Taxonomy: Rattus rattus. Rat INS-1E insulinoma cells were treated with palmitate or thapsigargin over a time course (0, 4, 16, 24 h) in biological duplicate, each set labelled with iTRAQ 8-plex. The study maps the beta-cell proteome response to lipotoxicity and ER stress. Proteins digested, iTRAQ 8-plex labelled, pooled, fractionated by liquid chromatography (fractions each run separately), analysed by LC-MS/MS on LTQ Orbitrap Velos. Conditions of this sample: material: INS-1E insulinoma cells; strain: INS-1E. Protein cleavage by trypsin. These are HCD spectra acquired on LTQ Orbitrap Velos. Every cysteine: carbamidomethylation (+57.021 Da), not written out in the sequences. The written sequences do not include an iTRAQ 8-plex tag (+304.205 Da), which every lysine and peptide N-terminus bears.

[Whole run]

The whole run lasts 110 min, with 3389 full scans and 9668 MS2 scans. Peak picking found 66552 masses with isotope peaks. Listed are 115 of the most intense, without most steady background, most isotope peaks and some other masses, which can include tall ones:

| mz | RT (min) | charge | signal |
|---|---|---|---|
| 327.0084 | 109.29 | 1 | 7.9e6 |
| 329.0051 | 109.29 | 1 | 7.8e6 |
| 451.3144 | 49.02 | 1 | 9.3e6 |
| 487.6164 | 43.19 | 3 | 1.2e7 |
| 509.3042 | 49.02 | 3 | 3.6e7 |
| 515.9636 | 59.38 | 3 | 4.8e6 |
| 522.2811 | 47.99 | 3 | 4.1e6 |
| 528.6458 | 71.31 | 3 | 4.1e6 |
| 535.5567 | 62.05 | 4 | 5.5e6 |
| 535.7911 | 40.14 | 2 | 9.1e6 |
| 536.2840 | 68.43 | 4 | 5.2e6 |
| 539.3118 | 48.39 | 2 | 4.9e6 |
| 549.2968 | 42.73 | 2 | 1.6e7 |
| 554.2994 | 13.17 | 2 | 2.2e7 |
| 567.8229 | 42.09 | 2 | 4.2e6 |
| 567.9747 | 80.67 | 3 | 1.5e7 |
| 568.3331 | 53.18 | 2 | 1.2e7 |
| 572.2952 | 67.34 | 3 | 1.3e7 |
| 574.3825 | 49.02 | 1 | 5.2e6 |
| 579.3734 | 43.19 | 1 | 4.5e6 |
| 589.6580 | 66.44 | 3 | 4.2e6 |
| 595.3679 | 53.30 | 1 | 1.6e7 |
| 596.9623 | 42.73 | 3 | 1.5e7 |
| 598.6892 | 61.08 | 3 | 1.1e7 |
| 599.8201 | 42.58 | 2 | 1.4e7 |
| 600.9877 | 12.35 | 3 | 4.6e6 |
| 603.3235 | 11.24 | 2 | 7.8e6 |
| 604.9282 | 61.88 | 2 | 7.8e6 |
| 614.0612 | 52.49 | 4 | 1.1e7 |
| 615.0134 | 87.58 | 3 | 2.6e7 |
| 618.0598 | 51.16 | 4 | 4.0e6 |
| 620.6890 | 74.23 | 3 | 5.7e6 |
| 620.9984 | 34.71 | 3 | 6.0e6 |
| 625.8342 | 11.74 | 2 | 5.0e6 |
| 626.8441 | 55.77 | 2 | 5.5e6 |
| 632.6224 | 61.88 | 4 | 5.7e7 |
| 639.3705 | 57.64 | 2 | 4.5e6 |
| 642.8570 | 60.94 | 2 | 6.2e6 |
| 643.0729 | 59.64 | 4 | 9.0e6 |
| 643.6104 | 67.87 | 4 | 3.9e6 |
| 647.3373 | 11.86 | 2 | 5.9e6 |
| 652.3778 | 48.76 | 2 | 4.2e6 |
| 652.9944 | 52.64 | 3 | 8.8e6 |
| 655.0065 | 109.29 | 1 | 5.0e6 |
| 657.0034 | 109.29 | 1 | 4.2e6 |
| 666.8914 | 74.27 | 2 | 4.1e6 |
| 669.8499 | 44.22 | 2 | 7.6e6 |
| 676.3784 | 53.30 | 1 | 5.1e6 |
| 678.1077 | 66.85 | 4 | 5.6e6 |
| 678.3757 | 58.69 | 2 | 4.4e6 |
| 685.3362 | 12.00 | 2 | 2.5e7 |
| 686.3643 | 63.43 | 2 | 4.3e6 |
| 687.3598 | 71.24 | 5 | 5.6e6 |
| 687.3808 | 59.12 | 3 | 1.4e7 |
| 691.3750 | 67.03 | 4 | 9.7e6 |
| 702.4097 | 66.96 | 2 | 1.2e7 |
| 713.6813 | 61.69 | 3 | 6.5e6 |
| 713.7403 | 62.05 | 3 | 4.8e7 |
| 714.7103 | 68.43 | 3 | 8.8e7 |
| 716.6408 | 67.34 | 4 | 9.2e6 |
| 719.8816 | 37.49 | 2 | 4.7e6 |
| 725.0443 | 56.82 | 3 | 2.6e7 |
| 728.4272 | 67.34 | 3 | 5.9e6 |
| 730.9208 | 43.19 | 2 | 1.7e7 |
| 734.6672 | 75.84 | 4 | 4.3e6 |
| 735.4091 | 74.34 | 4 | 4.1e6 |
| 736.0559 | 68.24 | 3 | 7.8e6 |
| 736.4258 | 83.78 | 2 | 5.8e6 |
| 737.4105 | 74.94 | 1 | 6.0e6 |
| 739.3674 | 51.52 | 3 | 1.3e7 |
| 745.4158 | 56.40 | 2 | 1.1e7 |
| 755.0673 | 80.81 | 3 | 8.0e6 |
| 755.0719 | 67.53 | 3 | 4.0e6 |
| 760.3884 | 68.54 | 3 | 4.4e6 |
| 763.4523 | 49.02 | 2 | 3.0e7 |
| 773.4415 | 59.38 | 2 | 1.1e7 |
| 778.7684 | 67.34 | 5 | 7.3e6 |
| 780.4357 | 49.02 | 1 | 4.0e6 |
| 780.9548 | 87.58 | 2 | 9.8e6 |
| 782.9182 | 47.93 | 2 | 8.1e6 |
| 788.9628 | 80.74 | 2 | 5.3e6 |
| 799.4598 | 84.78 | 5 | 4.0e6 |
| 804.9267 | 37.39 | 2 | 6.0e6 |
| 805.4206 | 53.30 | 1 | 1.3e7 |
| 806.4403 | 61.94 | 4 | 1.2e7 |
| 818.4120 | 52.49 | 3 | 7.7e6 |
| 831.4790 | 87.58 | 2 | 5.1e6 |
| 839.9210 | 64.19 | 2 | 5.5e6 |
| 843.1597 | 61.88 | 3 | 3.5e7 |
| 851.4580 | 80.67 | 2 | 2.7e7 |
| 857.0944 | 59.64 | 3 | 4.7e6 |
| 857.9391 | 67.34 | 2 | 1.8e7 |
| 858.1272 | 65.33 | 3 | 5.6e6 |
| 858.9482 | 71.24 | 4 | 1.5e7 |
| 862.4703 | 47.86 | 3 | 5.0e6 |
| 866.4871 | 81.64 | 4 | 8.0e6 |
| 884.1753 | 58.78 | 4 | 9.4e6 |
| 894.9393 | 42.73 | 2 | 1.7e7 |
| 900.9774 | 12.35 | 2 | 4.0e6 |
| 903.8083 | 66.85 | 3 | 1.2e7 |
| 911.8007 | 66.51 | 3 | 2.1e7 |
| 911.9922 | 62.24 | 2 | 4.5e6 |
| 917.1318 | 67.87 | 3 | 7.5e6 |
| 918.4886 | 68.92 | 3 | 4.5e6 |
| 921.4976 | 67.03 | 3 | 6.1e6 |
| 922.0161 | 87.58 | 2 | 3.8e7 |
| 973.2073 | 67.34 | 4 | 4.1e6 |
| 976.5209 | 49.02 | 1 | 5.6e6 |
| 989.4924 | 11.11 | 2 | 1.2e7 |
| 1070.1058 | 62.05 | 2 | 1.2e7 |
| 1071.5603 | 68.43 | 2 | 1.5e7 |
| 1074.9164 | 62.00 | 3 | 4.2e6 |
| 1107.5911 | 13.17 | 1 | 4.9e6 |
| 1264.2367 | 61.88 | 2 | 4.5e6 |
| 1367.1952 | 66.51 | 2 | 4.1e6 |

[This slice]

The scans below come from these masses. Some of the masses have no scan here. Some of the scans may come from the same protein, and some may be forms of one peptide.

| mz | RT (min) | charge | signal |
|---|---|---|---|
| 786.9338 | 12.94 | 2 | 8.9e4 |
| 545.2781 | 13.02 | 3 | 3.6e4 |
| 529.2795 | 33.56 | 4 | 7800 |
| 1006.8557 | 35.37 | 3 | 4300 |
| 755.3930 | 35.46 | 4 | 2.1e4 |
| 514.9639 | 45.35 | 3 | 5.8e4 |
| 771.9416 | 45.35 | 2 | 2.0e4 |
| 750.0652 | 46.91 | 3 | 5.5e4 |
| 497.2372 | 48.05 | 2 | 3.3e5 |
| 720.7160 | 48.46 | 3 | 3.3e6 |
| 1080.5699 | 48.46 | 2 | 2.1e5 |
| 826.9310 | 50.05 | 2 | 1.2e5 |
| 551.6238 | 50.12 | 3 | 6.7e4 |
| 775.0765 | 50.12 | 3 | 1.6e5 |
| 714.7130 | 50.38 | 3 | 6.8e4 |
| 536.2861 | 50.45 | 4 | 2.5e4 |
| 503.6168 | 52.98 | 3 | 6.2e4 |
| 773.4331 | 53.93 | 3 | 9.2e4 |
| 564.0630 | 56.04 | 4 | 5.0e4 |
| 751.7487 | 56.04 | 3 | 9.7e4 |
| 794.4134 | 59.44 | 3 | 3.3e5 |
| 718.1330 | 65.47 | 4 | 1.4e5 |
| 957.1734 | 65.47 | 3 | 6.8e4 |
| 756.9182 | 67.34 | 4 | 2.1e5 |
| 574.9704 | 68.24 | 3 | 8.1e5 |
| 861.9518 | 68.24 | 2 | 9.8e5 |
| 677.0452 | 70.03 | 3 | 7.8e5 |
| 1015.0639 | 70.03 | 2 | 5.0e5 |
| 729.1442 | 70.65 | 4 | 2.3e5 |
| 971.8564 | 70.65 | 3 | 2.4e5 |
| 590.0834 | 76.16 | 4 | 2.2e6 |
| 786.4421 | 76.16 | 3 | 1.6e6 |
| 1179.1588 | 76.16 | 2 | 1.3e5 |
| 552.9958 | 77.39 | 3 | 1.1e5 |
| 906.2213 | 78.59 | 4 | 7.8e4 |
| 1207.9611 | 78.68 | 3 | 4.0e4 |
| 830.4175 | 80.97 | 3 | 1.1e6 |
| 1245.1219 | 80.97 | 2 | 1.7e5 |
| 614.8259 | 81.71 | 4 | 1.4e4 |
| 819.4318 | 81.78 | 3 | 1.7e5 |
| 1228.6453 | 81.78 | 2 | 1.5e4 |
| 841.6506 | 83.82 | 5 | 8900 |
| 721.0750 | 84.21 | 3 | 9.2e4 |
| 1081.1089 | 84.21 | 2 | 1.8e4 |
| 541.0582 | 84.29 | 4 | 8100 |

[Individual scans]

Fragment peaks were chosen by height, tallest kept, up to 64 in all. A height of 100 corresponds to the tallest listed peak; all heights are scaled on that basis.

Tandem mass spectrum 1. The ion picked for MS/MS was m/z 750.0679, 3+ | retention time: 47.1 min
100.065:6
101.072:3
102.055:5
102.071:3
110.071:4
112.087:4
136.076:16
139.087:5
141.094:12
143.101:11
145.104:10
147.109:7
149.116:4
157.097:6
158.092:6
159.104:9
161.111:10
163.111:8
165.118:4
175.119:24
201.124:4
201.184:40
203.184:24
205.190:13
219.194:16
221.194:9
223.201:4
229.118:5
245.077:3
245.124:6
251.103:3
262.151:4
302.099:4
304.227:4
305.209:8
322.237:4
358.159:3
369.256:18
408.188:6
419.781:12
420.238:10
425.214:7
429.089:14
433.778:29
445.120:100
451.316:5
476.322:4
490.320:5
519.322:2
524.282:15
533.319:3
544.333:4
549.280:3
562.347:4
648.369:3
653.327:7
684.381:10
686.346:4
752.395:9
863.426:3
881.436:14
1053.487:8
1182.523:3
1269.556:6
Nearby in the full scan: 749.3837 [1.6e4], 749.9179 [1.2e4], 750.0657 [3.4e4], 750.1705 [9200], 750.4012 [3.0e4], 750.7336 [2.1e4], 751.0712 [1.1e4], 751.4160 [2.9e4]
Peak identities:
ion	m/z
imm. E	102.055
imm. R-NH3	112.087
imm. Y	136.076
y1-NH3	158.092
y1	175.119
y2-NH3	245.124
y2	262.151
int. EGD	302.099
whole tag	305.209
int. EVE	358.159
b1++	369.256
y3-NH3	408.188
y3	425.214
b2++	433.778
b3++	490.320
y4	524.282
y5	653.327
b7++	684.381
y6	752.395
y7-H2O	863.426
y7	881.436
y9	1053.487
y10	1182.523
y11	1269.556
Best hit: KEISEGDEVEVYSR, secure

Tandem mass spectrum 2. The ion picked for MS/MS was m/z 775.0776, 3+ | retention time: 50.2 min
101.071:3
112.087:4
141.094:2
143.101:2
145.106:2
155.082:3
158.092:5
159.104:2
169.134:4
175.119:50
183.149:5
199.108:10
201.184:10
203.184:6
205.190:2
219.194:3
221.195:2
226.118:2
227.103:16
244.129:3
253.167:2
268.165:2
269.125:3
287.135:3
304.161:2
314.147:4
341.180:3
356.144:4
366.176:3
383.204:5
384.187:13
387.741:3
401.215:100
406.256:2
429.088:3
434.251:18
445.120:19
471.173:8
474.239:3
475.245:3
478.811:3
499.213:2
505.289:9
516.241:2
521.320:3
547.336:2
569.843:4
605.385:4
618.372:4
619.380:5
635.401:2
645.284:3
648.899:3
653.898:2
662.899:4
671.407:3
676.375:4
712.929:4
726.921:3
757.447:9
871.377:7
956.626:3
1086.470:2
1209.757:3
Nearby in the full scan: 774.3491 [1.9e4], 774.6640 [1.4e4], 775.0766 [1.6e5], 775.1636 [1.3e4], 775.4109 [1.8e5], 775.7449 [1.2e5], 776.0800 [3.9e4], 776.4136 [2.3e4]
Peak identities:
ion	m/z
imm. Q	101.071
imm. R-NH3	112.087
int. GP	155.082
y1-NH3	158.092
y1	175.119
int. PE-CO	199.108
int. QP	226.118
int. PE	227.103
int. PIG	268.165
y2-NH3	287.135
y2	304.161
y5-H2O++	314.147
int. GPVS	341.180
int. PEE	356.144
y3-H2O	383.204
y3-NH3	384.187
b4++	387.741
y3	401.215
a1	406.256
b1	434.251
int. PEED	471.173
y4-NH3	499.213
b2	505.289
y4	516.241
b7++	521.320
b8++	569.843
b3	618.372
b9++	619.380
y5	645.284
b10-H2O++	653.898
b10++	662.899
b11++	726.921
b4-NH3	757.447
y7	871.377
y9	1086.470
Best hit: EALRPIGPVSQPEEDPER, secure

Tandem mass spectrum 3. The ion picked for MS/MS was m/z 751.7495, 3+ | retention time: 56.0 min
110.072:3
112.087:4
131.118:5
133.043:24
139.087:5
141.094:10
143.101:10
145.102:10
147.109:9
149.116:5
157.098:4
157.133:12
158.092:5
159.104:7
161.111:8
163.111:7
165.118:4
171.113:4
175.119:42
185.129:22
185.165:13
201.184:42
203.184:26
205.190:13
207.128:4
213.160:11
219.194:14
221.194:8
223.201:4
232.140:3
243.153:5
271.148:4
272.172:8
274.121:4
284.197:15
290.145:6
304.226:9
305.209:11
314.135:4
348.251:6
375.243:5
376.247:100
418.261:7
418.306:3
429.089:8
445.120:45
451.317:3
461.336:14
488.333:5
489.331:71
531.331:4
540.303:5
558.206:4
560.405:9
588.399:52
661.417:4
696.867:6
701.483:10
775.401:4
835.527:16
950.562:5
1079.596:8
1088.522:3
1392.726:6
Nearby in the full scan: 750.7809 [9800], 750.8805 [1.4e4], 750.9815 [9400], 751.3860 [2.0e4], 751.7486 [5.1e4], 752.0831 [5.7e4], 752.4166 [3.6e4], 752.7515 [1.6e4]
Peak identities:
ion	m/z
imm. R-NH3	112.087
imm. C(cam)	133.043
y1-NH3	158.092
y1	175.119
int. IV-CO	185.165
int. IV	213.160
int. IC	274.121
y2	290.145
whole tag	305.209
int. PTD	314.135
a1	348.251
b1	376.247
y4++	418.261
a2	461.336
b2	489.331
y6++	540.303
int. PTDED	558.206
a3	560.405
b3	588.399
int. DLK	661.417
y9++	696.867
b4	701.483
y4	835.527
y5	950.562
y6	1079.596
y9	1392.726
Best hit: AIVICPTDEDLKDR, secure

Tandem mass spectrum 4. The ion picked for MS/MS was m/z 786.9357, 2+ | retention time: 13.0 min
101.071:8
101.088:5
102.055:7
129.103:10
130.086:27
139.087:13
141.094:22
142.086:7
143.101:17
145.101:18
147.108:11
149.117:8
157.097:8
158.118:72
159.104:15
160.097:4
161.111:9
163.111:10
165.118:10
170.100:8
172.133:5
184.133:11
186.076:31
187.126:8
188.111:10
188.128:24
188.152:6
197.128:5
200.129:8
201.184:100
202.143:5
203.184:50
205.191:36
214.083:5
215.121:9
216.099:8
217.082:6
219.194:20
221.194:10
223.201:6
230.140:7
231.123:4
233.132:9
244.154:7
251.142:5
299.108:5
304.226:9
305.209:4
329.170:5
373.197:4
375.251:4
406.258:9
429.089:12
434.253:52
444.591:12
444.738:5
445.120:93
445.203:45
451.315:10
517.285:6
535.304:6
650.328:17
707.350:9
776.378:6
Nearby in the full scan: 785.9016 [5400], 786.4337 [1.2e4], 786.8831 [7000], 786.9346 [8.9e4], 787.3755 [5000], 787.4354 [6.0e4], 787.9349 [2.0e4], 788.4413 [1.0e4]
Peak identities:
ion	m/z
imm. Q	101.071
imm. E	102.055
whole tag	305.209
a1	406.258
b1	434.253
y1	451.315
b2-H2O	517.285
b2	535.304
b3	650.328
b4	707.350
b5-H2O	776.378
Best hit: ETDGSSQIK, probable

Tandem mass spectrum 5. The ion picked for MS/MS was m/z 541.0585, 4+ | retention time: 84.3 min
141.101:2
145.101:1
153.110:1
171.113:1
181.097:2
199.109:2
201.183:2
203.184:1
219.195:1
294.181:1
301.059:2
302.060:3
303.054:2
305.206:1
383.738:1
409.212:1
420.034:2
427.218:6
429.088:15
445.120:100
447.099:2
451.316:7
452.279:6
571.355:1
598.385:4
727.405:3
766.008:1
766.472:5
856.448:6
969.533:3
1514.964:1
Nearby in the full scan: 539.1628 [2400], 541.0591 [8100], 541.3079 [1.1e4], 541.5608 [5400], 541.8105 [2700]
Peak identities:
ion	m/z
whole tag	305.206
y4++	383.738
y1	451.316
b1	452.279
a2	571.355
y2	598.385
b3	727.405
y4	766.472
b4	856.448
b5	969.533
Best hit: FFQELPTLDPAFK, secure

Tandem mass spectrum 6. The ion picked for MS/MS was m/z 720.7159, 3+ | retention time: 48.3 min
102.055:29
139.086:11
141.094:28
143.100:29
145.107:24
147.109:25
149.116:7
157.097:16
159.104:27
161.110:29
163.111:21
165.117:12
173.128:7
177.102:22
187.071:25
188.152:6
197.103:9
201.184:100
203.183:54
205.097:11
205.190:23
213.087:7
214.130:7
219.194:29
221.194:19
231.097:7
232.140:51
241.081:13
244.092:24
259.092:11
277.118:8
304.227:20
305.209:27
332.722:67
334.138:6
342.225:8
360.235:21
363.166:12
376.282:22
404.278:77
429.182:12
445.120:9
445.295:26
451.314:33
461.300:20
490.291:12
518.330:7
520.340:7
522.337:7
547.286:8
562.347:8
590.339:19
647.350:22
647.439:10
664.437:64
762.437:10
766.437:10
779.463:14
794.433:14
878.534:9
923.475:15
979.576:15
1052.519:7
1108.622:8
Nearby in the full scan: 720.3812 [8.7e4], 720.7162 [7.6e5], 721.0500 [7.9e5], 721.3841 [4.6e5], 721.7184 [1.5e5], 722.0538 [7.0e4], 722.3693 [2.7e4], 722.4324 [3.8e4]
Peak identities:
ion	m/z
imm. E	102.055
int. GEG	244.092
whole tag	305.209
y3++	332.722
int. EGF	334.138
a1	376.282
b1	404.278
y1	451.314
b2	461.300
y6++	490.291
a3	562.347
b3	590.339
y3	664.437
y4-NH3	762.437
a5	766.437
y4	779.463
b5	794.433
y5	878.534
b6	923.475
y6	979.576
b7	1052.519
y7	1108.622
Best hit: VGEGFEEETVDGRK, secure

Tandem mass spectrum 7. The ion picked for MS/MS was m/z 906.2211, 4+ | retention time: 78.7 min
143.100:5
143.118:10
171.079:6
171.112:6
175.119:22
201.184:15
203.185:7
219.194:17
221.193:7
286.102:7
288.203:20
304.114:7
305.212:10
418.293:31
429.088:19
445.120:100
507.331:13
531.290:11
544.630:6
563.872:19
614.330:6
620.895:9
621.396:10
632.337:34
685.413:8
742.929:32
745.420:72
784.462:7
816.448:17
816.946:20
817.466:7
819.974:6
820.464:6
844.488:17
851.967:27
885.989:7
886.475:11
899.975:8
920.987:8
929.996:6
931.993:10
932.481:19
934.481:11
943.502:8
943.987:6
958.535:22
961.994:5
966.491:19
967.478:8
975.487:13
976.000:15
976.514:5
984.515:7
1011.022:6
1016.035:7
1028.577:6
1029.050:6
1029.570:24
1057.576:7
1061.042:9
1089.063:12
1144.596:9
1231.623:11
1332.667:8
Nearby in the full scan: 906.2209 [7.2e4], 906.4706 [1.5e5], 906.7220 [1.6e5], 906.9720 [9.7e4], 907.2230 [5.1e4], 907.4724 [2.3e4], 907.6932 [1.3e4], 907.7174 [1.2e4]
Peak identities:
ion	m/z
int. VA-CO	143.118
int. VA	171.112
y1	175.119
int. TSD-H2O	286.102
y2	288.203
int. TSD	304.114
whole tag	305.212
b1	418.293
b3++	507.331
y4	531.290
b4++	563.872
y5-H2O	614.330
b5++	620.895
b5++ isotope	621.396
y5	632.337
b6++	685.413
b7++	742.929
y6	745.420
b8++	816.448
b8++ isotope	816.946
y7	844.488
b9++	851.967
b10++	931.993
b10++ isotope	932.481
y8	958.535
b11-H2O++	966.491
b11++	975.487
b11++ isotope	976.000
b11++ 2nd isotope	976.514
b12-H2O++	1016.035
y9	1029.570
b14++	1089.063
y10	1144.596
y11	1231.623
y12	1332.667
Best hit: IYKLNEDM(+15.99)ACSVAGITSDANVLTNELR, secure

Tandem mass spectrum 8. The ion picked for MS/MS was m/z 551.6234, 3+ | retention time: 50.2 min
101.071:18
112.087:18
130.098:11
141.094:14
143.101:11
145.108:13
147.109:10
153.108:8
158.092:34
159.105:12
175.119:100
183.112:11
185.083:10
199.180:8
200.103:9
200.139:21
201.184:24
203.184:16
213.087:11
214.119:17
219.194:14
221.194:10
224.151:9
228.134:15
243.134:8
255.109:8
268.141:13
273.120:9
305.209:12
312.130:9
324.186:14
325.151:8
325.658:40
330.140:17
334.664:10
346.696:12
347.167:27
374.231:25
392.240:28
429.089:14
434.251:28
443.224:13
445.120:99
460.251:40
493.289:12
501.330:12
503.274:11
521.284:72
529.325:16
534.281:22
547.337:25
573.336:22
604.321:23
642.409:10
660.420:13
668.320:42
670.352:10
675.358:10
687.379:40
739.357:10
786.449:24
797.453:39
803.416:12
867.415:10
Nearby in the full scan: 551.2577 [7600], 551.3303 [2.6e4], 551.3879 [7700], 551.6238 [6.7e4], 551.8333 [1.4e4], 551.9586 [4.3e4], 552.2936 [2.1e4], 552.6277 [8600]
Peak identities:
ion	m/z
imm. Q	101.071
imm. R-NH3	112.087
y1-NH3	158.092
y1	175.119
int. AQ	200.103
int. QV-CO	200.139
int. VN	214.119
int. QV	228.134
y2-NH3	273.120
whole tag	305.209
y3-NH3	330.140
y3	347.167
b1	392.240
y4-NH3	443.224
y4	460.251
b2-H2O	503.274
b2	521.284
y5	573.336
b3-CH4SO	604.321
b3	668.320
y6-NH3	670.352
b4-CH4SO	675.358
y6	687.379
b4	739.357
y7	786.449
b5-CH4SO	803.416
b5	867.415
Best hit: SEM(+15.99)AQVNLLGDR, secure

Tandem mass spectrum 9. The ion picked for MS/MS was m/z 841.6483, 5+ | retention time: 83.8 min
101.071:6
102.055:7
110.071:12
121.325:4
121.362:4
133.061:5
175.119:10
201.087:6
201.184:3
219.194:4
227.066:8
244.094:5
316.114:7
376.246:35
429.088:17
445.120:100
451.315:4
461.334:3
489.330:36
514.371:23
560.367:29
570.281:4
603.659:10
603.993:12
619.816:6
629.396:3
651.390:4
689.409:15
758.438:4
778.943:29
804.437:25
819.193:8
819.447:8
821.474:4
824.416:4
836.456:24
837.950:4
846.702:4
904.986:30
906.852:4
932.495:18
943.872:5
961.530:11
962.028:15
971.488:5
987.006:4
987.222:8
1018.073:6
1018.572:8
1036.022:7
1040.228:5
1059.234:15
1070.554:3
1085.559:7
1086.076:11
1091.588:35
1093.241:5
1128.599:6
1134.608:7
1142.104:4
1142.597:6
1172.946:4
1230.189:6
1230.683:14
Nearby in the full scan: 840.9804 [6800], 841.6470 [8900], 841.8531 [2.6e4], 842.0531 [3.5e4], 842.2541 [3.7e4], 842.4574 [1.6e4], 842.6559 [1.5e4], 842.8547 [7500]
Peak identities:
ion	m/z
imm. Q	101.071
imm. E	102.055
imm. H	110.071
y1	175.119
int. AE	201.087
int. DQ	244.094
int. AED	316.114
b1	376.246
a2	461.334
b2	489.330
y4	514.371
b3	560.367
y15+++	603.659
y15+++ isotope	603.993
y5	629.396
b4	689.409
y6	758.438
y13++	778.943
b5	804.437
y14++	836.456
y15++	904.986
b6	932.495
y24+++	943.872
y16++	961.530
y16++ isotope	962.028
y17++	1018.073
y17++ isotope	1018.572
b16++	1036.022
y26+++	1040.228
y27+++	1059.234
b17++	1085.559
b17++ isotope	1086.076
y28+++	1091.588
b18++	1142.104
b18++ isotope	1142.597
y21++	1230.189
y10	1230.683
Best hit: ALAEDQPGCELTRPEVVIIHDAVRPFVEEDILLR, secure

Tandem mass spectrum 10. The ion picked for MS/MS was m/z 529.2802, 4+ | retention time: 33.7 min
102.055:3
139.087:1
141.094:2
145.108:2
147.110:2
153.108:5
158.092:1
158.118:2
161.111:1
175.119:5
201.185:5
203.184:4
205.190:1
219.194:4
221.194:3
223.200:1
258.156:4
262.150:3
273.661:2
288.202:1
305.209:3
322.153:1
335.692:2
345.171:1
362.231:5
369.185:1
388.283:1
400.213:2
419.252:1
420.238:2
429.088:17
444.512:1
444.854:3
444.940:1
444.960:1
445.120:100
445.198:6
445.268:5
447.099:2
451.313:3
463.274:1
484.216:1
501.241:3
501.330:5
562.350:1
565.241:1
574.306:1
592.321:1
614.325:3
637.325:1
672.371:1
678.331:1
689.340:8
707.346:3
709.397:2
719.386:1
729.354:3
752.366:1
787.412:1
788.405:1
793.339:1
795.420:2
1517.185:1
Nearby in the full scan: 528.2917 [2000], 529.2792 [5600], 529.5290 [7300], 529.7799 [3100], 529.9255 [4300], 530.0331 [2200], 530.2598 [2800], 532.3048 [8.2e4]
Peak identities: none
Best hit: unknown

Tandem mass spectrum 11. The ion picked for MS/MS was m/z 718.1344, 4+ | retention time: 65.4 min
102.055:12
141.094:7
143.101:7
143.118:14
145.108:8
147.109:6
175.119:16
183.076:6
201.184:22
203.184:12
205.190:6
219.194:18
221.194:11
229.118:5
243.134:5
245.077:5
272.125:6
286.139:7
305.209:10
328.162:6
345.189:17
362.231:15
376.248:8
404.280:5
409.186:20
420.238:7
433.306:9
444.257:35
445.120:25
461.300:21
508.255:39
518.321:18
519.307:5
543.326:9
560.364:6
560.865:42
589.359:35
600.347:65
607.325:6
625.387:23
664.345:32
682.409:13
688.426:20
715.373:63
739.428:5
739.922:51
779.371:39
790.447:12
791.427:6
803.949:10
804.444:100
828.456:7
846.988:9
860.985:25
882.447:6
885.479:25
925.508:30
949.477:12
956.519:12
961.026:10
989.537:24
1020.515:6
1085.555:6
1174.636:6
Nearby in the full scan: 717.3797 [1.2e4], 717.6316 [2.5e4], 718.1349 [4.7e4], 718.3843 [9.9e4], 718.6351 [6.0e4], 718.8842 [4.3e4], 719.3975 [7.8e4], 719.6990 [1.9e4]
Peak identities:
ion	m/z
imm. E	102.055
y1	175.119
int. ID	229.118
int. EI	243.134
int. DE	245.077
int. DGV	272.125
int. GID	286.139
whole tag	305.209
y3-CH4SO	345.189
b1	362.231
y3	409.186
a2	433.306
y4-CH4SO	444.257
b2	461.300
y4	508.255
b3	518.321
y5-CH4SO	543.326
b6++	560.865
b4	589.359
y6-CH4SO	600.347
y5	607.325
b7++	625.387
y6	664.345
b8++	682.409
b5	688.426
y7-CH4SO	715.373
b9++	739.922
y7	779.371
int. KEND	791.427
b10++	804.444
y8-CH4SO	828.456
b11++	860.985
y9-CH4SO	885.479
b12++	925.508
y9	949.477
y10-CH4SO	956.519
b13++	961.026
b14++	989.537
y10	1020.515
y11-CH4SO	1085.555
Best hit: GVGAVKENDEIEAGIDGVVSM(+15.99)R, secure

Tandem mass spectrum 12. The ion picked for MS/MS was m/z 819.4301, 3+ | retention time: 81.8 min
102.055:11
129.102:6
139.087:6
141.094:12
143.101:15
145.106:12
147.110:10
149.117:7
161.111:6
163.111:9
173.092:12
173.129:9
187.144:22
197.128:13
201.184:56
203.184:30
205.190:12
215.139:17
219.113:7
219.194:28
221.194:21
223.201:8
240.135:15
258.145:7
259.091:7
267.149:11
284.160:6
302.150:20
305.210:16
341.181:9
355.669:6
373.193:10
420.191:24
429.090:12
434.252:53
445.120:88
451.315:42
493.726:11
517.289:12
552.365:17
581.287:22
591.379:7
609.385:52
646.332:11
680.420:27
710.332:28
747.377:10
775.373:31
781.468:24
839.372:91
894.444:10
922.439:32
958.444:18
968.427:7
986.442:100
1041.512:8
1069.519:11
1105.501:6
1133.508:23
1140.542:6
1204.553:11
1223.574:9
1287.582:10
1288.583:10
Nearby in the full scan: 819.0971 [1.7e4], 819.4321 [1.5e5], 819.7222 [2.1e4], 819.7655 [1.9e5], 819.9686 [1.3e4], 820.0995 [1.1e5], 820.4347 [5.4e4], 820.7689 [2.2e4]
Peak identities:
ion	m/z
imm. E	102.055
int. AT	173.092
int. TL-CO	187.144
int. TL-H2O	197.128
int. TL	215.139
int. FA	219.113
int. LGS-H2O	240.135
int. LGS	258.145
int. EE	259.091
whole tag	305.210
b1	434.252
y1	451.315
b2-CH4SO	517.289
y2	552.365
b2	581.287
y3-H2O	591.379
y3	609.385
b3-CH4SO	646.332
y4	680.420
b3	710.332
b4-CH4SO	775.373
y5	781.468
b4	839.372
b5-CH4SO	922.439
a5	958.444
b5-H2O	968.427
b5	986.442
b6-CH4SO	1069.519
a6	1105.501
b6	1133.508
b7-CH4SO	1140.542
b7	1204.553
b8-H2O	1287.582
b8-H2O isotope	1288.583
Best hit: EM(+15.99)EEFFATLGSLTAGTK, secure

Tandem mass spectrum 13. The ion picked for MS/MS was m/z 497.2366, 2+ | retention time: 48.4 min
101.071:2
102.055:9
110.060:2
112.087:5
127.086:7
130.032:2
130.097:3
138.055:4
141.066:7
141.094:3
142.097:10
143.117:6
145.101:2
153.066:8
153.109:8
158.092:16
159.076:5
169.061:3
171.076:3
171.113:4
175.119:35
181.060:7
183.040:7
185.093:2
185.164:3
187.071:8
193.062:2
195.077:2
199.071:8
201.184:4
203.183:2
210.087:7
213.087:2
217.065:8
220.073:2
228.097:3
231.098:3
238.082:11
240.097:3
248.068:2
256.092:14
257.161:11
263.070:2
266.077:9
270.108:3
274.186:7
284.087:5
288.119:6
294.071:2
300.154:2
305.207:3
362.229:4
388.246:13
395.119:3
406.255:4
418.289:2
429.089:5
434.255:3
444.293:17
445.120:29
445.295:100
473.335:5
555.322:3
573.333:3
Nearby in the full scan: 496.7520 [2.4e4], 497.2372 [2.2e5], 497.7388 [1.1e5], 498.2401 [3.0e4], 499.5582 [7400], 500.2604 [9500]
Peak identities: none
Best hit: unidentified

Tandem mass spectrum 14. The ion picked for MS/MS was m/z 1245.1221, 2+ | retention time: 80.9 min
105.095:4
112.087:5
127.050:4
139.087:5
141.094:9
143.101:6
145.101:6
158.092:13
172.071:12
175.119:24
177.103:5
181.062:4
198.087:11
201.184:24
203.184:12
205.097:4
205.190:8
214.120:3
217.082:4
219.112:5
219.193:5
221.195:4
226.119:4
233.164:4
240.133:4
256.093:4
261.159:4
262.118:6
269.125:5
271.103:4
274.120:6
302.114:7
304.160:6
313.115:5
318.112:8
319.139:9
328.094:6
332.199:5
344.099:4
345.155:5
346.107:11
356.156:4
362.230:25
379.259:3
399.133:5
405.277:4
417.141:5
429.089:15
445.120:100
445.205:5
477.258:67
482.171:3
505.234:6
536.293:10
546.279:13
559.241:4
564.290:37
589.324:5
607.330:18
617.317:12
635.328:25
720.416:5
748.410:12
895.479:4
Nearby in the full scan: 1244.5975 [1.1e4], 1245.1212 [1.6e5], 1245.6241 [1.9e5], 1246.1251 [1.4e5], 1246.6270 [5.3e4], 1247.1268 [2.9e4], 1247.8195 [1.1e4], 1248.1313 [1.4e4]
Peak identities:
ion	m/z
imm. R-NH3	112.087
y1-NH3	158.092
y1	175.119
y2	304.160
int. NGF	319.139
int. ALF	332.199
b1	362.230
b2	477.258
y5	505.234
a3	536.293
b3-H2O	546.279
b3	564.290
a4	607.330
b4-H2O	617.317
b4	635.328
a5	720.416
b5	748.410
b6	895.479
Best hit: GDSALFAVNGFNM(+15.99)LINGGSER, probable

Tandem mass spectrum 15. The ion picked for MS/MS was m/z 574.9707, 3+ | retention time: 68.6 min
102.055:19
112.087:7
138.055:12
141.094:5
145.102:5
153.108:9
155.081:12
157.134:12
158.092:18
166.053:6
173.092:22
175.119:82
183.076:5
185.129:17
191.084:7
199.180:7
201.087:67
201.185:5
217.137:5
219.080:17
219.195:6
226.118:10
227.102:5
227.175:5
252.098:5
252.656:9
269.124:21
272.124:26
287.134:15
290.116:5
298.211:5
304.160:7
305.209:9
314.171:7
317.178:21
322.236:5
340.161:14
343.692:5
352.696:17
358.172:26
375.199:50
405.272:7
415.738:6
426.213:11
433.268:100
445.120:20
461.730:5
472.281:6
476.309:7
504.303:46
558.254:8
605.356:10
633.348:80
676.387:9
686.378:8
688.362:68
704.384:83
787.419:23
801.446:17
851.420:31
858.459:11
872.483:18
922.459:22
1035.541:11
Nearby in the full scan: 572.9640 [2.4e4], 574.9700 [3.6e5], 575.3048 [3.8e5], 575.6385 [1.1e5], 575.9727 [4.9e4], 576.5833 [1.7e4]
Peak identities:
ion	m/z
imm. E	102.055
imm. R-NH3	112.087
int. AL-CO	157.134
y1-NH3	158.092
int. AE-CO	173.092
y1	175.119
int. AE-H2O	183.076
int. AL	185.129
int. AM(+15.99)-CO	191.084
int. LL-CO	199.180
int. AE	201.087
int. AM(+15.99)	219.080
int. LL	227.175
int. AEA	272.124
y2-NH3	287.134
int. AM(+15.99)A	290.116
int. ALL	298.211
y2	304.160
whole tag	305.209
int. LAE	314.171
y3-NH3	358.172
y3	375.199
a1	405.272
b1	433.268
a2	476.309
b2	504.303
y5-NH3	558.254
a3	605.356
b3	633.348
a4	676.387
b4-H2O	686.378
y6	688.362
b4	704.384
b5-CH4SO	787.419
y7	801.446
b5	851.420
b6-CH4SO	858.459
y8	872.483
b6	922.459
b7	1035.541
Best hit: QAEAM(+15.99)ALLAEAER, secure

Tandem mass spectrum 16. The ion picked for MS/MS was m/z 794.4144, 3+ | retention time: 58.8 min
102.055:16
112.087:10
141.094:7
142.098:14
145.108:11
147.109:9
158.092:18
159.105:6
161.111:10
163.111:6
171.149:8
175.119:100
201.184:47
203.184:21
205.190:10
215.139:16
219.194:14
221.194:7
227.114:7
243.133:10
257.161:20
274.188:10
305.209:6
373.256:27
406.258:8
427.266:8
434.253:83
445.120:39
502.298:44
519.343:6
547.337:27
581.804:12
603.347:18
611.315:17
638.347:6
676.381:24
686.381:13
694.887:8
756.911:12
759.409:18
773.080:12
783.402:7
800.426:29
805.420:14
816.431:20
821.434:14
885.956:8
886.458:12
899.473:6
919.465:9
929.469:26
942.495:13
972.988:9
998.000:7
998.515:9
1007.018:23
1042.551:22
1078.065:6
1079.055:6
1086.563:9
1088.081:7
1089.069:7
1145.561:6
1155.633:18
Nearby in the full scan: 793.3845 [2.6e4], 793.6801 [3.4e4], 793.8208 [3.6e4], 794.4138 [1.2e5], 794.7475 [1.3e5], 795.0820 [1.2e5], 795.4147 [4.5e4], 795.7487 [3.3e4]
Peak identities:
ion	m/z
imm. E	102.055
imm. R-NH3	112.087
y1-NH3	158.092
y1	175.119
int. IE-CO	215.139
int. IE	243.133
y2-NH3	257.161
y2	274.188
whole tag	305.209
y3	373.256
a1	406.258
b1	434.253
y4	502.298
a2	519.343
b2	547.337
b7++	581.804
y5	603.347
b8++	638.347
b3	676.381
b9-NH3++	686.381
b9++	694.887
b10++	759.409
precursor-CH4SO+++	773.080
y7-CH4SO	800.426
b4	805.420
b11++	816.431
b5	919.465
y8-CH4SO	929.469
y9-CH4SO	1042.551
y10-CH4SO	1155.633
Best hit: EIEENSRLLENM(+15.99)TEVVR, secure

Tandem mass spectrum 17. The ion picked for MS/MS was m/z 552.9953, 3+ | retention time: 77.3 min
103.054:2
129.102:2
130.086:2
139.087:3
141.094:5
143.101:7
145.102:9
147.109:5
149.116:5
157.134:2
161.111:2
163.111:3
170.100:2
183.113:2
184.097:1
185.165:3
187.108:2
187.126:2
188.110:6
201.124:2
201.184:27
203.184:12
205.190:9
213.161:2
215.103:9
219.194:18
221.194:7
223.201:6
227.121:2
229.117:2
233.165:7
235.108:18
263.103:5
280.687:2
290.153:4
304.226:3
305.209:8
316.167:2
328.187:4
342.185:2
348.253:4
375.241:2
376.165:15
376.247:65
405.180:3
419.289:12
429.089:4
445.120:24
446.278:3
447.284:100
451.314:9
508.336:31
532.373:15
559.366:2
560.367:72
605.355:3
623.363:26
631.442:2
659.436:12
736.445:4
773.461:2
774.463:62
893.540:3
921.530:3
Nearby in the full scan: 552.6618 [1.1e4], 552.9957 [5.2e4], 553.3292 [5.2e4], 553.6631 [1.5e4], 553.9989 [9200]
Peak identities:
ion	m/z
int. LV-CO	185.165
int. VD-CO	187.108
int. LD-CO	201.124
int. LV	213.161
int. VD	215.103
int. LD	229.117
int. DF-CO	235.108
int. DF	263.103
whole tag	305.209
int. LVD	328.187
a1	348.253
b1	376.247
a2	419.289
b2	447.284
y1	451.314
y2	508.336
a3	532.373
b3	560.367
y3-H2O	605.355
y3	623.363
a4	631.442
b4	659.436
y4	736.445
b5	774.463
a6	893.540
b6	921.530
Best hit: AALVDFLDGK, secure

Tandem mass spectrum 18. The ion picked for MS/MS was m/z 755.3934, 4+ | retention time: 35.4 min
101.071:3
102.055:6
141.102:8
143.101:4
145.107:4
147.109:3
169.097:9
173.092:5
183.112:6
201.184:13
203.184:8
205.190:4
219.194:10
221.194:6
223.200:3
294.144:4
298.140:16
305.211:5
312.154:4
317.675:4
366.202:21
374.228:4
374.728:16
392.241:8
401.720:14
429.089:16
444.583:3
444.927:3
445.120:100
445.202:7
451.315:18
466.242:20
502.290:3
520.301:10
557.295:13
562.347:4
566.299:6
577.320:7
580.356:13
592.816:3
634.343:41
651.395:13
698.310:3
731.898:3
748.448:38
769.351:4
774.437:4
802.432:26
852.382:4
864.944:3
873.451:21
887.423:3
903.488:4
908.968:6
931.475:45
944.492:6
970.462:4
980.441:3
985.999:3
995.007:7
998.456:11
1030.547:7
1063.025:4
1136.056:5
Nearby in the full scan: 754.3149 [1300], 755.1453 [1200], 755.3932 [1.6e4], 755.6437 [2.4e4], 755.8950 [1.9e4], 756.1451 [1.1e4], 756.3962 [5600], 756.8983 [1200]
Peak identities:
ion	m/z
imm. Q	101.071
imm. E	102.055
int. PA-CO	141.102
int. PA	169.097
int. TA	173.092
int. PAE	298.140
whole tag	305.211
y4++	374.728
b1	392.241
y1	451.315
b2-H2O	502.290
b2	520.301
y2-H2O	562.347
b3	577.320
y2	580.356
b4	634.343
y3	651.395
int. PADREE	698.310
y10++	731.898
y4	748.448
a6	774.437
b6	802.432
y13-NH3++	864.944
y13++	873.451
a7	903.488
y14++	908.968
b7	931.475
y15++	944.492
y16++	995.007
b8	1030.547
b19-H2O++	1063.025
b20++	1136.056
Best hit: SQGGPAEVTAAPADREEATQPAEK, secure

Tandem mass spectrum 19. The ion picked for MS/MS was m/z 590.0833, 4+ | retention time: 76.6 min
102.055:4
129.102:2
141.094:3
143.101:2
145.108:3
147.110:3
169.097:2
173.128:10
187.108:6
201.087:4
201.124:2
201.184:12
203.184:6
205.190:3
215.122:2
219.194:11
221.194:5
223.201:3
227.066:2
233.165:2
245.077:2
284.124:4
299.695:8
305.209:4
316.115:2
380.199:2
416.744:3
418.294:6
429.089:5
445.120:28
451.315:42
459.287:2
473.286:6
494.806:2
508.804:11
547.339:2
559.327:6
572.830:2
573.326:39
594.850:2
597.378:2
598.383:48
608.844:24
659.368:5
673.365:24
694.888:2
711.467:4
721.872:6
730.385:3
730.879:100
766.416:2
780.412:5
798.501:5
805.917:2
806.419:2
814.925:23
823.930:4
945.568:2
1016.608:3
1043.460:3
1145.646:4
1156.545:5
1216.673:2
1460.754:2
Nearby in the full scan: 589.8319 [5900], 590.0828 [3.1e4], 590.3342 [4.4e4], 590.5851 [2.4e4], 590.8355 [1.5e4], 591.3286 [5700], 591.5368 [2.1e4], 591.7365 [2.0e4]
Peak identities:
ion	m/z
imm. E	102.055
int. VS-H2O	169.097
int. SI-CO	173.128
int. VS	187.108
int. AE	201.087
int. SI	201.124
int. ED-H2O	227.066
int. ED	245.077
y2++	299.695
whole tag	305.209
int. AED	316.115
b4++	416.744
b1	418.294
y1	451.315
b5++	473.286
b6++	508.804
b2	547.339
b7++	573.326
y2	598.383
b8++	608.844
b9++	673.365
y3	711.467
b10-H2O++	721.872
b10++	730.879
b11++	780.412
y4	798.501
b12-H2O++	814.925
b12++	823.930
b5	945.568
b6	1016.608
b7	1145.646
b8	1216.673
b10	1460.754
Best hit: IERELAEAEDVSIFK, secure

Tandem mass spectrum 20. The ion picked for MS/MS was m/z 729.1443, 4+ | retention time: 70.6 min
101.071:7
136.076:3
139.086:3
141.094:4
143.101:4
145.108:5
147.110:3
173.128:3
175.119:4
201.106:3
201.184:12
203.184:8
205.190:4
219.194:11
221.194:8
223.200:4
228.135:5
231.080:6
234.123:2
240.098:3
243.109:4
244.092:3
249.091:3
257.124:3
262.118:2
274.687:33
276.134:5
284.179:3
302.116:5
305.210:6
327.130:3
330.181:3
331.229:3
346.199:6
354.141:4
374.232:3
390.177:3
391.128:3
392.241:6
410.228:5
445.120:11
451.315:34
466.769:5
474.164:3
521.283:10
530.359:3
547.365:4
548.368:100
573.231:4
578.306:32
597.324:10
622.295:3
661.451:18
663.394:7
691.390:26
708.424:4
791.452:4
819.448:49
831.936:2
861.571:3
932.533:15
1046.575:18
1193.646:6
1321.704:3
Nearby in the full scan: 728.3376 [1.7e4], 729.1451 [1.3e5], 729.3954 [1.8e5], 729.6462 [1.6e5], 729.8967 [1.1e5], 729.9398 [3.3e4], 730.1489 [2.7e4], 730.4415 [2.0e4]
Peak identities:
ion	m/z
imm. Q	101.071
int. LN	228.135
int. M(+15.99)T-H2O	231.080
int. NF-CO	234.123
int. QN	243.109
int. GDA	244.092
int. M(+15.99)T	249.091
int. QQ	257.124
int. NF	262.118
y2++	274.687
int. FQ	276.134
whole tag	305.210
y3++	331.229
int. NFQ	390.177
int. GDAM(+15.99)	391.128
b1	392.241
y1	451.315
b2	521.283
y2-H2O	530.359
y2	548.368
b3	578.306
y3	661.451
a4	663.394
b4	691.390
a5	791.452
b5	819.448
y5	861.571
b6	932.533
b7	1046.575
b8	1193.646
b9	1321.704
Best hit: SEGLQLNFQQNVGDAM(+15.99)TVLPK, secure

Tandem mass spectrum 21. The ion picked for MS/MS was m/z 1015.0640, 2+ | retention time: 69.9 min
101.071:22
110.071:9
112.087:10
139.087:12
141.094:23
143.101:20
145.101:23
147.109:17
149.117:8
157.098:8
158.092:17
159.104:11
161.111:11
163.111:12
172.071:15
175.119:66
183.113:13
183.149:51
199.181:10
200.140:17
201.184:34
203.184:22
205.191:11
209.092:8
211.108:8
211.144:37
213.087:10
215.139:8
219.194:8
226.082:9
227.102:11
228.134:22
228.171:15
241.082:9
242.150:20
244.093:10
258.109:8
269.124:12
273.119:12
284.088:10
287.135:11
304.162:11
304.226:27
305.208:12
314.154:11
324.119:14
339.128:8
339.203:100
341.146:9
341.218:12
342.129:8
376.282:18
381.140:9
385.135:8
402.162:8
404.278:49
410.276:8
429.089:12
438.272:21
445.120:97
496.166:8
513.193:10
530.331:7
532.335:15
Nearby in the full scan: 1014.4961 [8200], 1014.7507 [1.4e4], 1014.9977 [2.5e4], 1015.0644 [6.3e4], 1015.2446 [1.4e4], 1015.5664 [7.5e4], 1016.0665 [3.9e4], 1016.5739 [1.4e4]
Peak identities:
ion	m/z
imm. Q	101.071
imm. R-NH3	112.087
y1-NH3	158.092
y1	175.119
y2-NH3	287.135
y2	304.162
whole tag	305.208
a1	376.282
b1	404.278
y4	530.331
b2	532.335
Best hit: VQETGNEPLQVLIER, probable

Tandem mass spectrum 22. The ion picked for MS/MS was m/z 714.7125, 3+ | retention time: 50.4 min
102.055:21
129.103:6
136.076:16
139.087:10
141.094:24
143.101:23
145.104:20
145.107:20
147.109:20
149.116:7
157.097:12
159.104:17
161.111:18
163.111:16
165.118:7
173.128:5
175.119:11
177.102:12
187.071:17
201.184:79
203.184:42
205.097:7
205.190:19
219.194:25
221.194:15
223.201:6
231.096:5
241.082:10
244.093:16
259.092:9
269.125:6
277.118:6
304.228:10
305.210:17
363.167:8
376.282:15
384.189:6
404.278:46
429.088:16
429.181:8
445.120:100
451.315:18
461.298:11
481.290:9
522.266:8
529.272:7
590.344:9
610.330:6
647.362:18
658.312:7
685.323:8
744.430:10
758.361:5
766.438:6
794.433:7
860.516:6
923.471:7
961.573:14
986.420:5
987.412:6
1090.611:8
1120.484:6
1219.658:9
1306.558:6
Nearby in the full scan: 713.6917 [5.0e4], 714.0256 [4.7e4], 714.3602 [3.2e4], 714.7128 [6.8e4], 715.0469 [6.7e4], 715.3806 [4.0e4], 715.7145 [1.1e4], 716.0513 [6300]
Compared with scan 6, this peptide measures about 18.01 Da lighter. Shared peaks include scan 6's b1, b2, b3, b5, b6 and y1. Shifted by that mass, divided by the ion's charge: that scan's y5 to 860.516, y6 to 961.573, y6++ to 481.290, y7 to 1090.611.
Peak identities:
ion	m/z
imm. E	102.055
int. GEG	244.093
whole tag	305.210
a1	376.282
b1	404.278
y1	451.315
b2	461.298
y6++	481.290
b3	590.344
y8++	610.330
b4	647.362
y4-NH3	744.430
a5	766.438
b5	794.433
y5	860.516
b6	923.471
y6	961.573
y7	1090.611
y8	1219.658
Best hit: VGEGFEEETVD(-18.01)GRK, probable

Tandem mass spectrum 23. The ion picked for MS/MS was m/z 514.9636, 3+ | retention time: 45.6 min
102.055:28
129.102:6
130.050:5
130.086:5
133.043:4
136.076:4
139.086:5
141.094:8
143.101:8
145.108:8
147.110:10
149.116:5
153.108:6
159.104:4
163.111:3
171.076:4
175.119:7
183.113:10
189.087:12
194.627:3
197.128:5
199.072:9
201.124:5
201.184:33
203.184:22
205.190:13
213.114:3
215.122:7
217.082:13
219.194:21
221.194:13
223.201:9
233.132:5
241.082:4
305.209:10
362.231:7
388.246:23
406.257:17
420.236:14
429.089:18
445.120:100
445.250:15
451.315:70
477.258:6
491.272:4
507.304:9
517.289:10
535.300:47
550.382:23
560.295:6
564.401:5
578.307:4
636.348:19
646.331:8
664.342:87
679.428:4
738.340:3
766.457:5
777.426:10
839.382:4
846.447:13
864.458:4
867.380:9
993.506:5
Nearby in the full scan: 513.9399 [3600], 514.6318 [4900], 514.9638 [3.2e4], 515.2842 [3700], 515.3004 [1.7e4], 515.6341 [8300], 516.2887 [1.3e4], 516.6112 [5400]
Peak identities:
ion	m/z
imm. E	102.055
whole tag	305.209
b1	406.257
y1	451.315
a2	507.304
b2-H2O	517.289
b2	535.300
y2	550.382
a3	636.348
b3-H2O	646.331
b3	664.342
y3	679.428
y4	766.457
b4	777.426
b5-H2O	846.447
b5	864.458
b6	993.506
Best hit: TEEISEVK, secure

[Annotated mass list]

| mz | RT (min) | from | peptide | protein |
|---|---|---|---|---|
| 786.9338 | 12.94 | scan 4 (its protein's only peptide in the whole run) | ETDGSSQIK | Gtf2i (rests on one peptide) |
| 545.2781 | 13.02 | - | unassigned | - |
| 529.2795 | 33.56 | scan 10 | unassigned | - |
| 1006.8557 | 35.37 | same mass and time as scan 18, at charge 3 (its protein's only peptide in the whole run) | SQGGPAEVTAAPADREEATQPAEK | Cux1 (rests on one peptide) |
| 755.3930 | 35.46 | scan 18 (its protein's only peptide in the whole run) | SQGGPAEVTAAPADREEATQPAEK | Cux1 (rests on one peptide) |
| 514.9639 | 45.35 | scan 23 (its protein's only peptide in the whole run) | TEEISEVK | App (rests on one peptide) |
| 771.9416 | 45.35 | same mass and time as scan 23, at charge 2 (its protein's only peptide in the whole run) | TEEISEVK | App (rests on one peptide) |
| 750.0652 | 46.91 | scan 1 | KEISEGDEVEVYSR | Fxr1 |
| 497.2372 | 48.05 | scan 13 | unassigned | - |
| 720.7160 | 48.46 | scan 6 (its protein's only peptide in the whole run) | VGEGFEEETVDGRK | Crabp1 (rests on one peptide) |
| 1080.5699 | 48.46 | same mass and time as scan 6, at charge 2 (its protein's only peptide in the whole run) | VGEGFEEETVDGRK | Crabp1 (rests on one peptide) |
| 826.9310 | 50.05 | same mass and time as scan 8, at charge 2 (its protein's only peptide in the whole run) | SEM(+15.99)AQVNLLGDR | Ngly1 (rests on one peptide) |
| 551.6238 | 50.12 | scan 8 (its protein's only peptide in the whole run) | SEM(+15.99)AQVNLLGDR | Ngly1 (rests on one peptide) |
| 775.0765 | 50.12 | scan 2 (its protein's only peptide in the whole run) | EALRPIGPVSQPEEDPER | Zfp512b (rests on one peptide) |
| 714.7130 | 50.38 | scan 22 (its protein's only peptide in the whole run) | VGEGFEEETVD(-18.01)GRK | Crabp1 (rests on one peptide) |
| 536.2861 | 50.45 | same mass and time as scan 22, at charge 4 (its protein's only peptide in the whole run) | VGEGFEEETVD(-18.01)GRK | Crabp1 (rests on one peptide) |
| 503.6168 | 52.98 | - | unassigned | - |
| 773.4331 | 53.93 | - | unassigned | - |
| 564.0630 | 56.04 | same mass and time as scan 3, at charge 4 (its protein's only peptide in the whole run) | AIVICPTDEDLKDR | Hnrnpul1 (rests on one peptide) |
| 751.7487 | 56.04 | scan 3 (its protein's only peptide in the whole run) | AIVICPTDEDLKDR | Hnrnpul1 (rests on one peptide) |
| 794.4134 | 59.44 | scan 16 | EIEENSRLLENM(+15.99)TEVVR | Pdxdc1 |
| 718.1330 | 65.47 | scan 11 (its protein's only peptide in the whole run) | GVGAVKENDEIEAGIDGVVSM(+15.99)R | Fahd1 (rests on one peptide) |
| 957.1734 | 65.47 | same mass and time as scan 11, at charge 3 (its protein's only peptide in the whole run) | GVGAVKENDEIEAGIDGVVSM(+15.99)R | Fahd1 (rests on one peptide) |
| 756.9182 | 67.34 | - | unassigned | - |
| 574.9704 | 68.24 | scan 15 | QAEAM(+15.99)ALLAEAER | Napa |
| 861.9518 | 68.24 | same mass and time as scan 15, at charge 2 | QAEAM(+15.99)ALLAEAER | Napa |
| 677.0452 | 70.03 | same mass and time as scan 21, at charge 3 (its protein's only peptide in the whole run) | VQETGNEPLQVLIER | Akap9 (rests on one peptide) |
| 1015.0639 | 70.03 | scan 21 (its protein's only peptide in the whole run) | VQETGNEPLQVLIER | Akap9 (rests on one peptide) |
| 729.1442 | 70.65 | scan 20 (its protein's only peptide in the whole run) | SEGLQLNFQQNVGDAM(+15.99)TVLPK | Mindy1 (rests on one peptide) |
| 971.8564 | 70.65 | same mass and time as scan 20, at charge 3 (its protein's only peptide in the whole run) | SEGLQLNFQQNVGDAM(+15.99)TVLPK | Mindy1 (rests on one peptide) |
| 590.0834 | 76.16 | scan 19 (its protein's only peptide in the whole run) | IERELAEAEDVSIFK | Atp5me (rests on one peptide) |
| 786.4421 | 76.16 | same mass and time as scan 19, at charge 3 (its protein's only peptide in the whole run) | IERELAEAEDVSIFK | Atp5me (rests on one peptide) |
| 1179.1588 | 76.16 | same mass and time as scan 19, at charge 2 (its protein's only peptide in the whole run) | IERELAEAEDVSIFK | Atp5me (rests on one peptide) |
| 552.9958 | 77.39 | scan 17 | AALVDFLDGK | Skic3 |
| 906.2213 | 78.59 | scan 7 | IYKLNEDM(+15.99)ACSVAGITSDANVLTNELR | Psma4 |
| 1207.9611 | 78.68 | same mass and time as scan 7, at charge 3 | IYKLNEDM(+15.99)ACSVAGITSDANVLTNELR | Psma4 |
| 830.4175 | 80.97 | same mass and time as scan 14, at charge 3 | GDSALFAVNGFNM(+15.99)LINGGSER | Map1b |
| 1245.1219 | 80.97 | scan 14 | GDSALFAVNGFNM(+15.99)LINGGSER | Map1b |
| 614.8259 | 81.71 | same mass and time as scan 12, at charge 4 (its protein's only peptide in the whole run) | EM(+15.99)EEFFATLGSLTAGTK | Arhgap22 (rests on one peptide) |
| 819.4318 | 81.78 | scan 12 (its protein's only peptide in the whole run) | EM(+15.99)EEFFATLGSLTAGTK | Arhgap22 (rests on one peptide) |
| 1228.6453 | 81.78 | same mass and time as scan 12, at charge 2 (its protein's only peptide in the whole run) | EM(+15.99)EEFFATLGSLTAGTK | Arhgap22 (rests on one peptide) |
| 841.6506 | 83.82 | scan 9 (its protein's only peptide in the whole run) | ALAEDQPGCELTRPEVVIIHDAVRPFVEEDILLR | Crppa (rests on one peptide) |
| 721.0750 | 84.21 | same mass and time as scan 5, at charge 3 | FFQELPTLDPAFK | Pdxdc1 |
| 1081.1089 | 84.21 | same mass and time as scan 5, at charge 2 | FFQELPTLDPAFK | Pdxdc1 |
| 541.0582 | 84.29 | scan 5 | FFQELPTLDPAFK | Pdxdc1 |

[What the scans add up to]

- Scans 5 and 16: 2 peptides of Pyridoxal-dependent decarboxylase domain-containing protein 1 (Pdxdc1, A0A1W2Q6L1, Rattus norvegicus). These scans cover residues 431-443 and 635-651 of its 820 residues.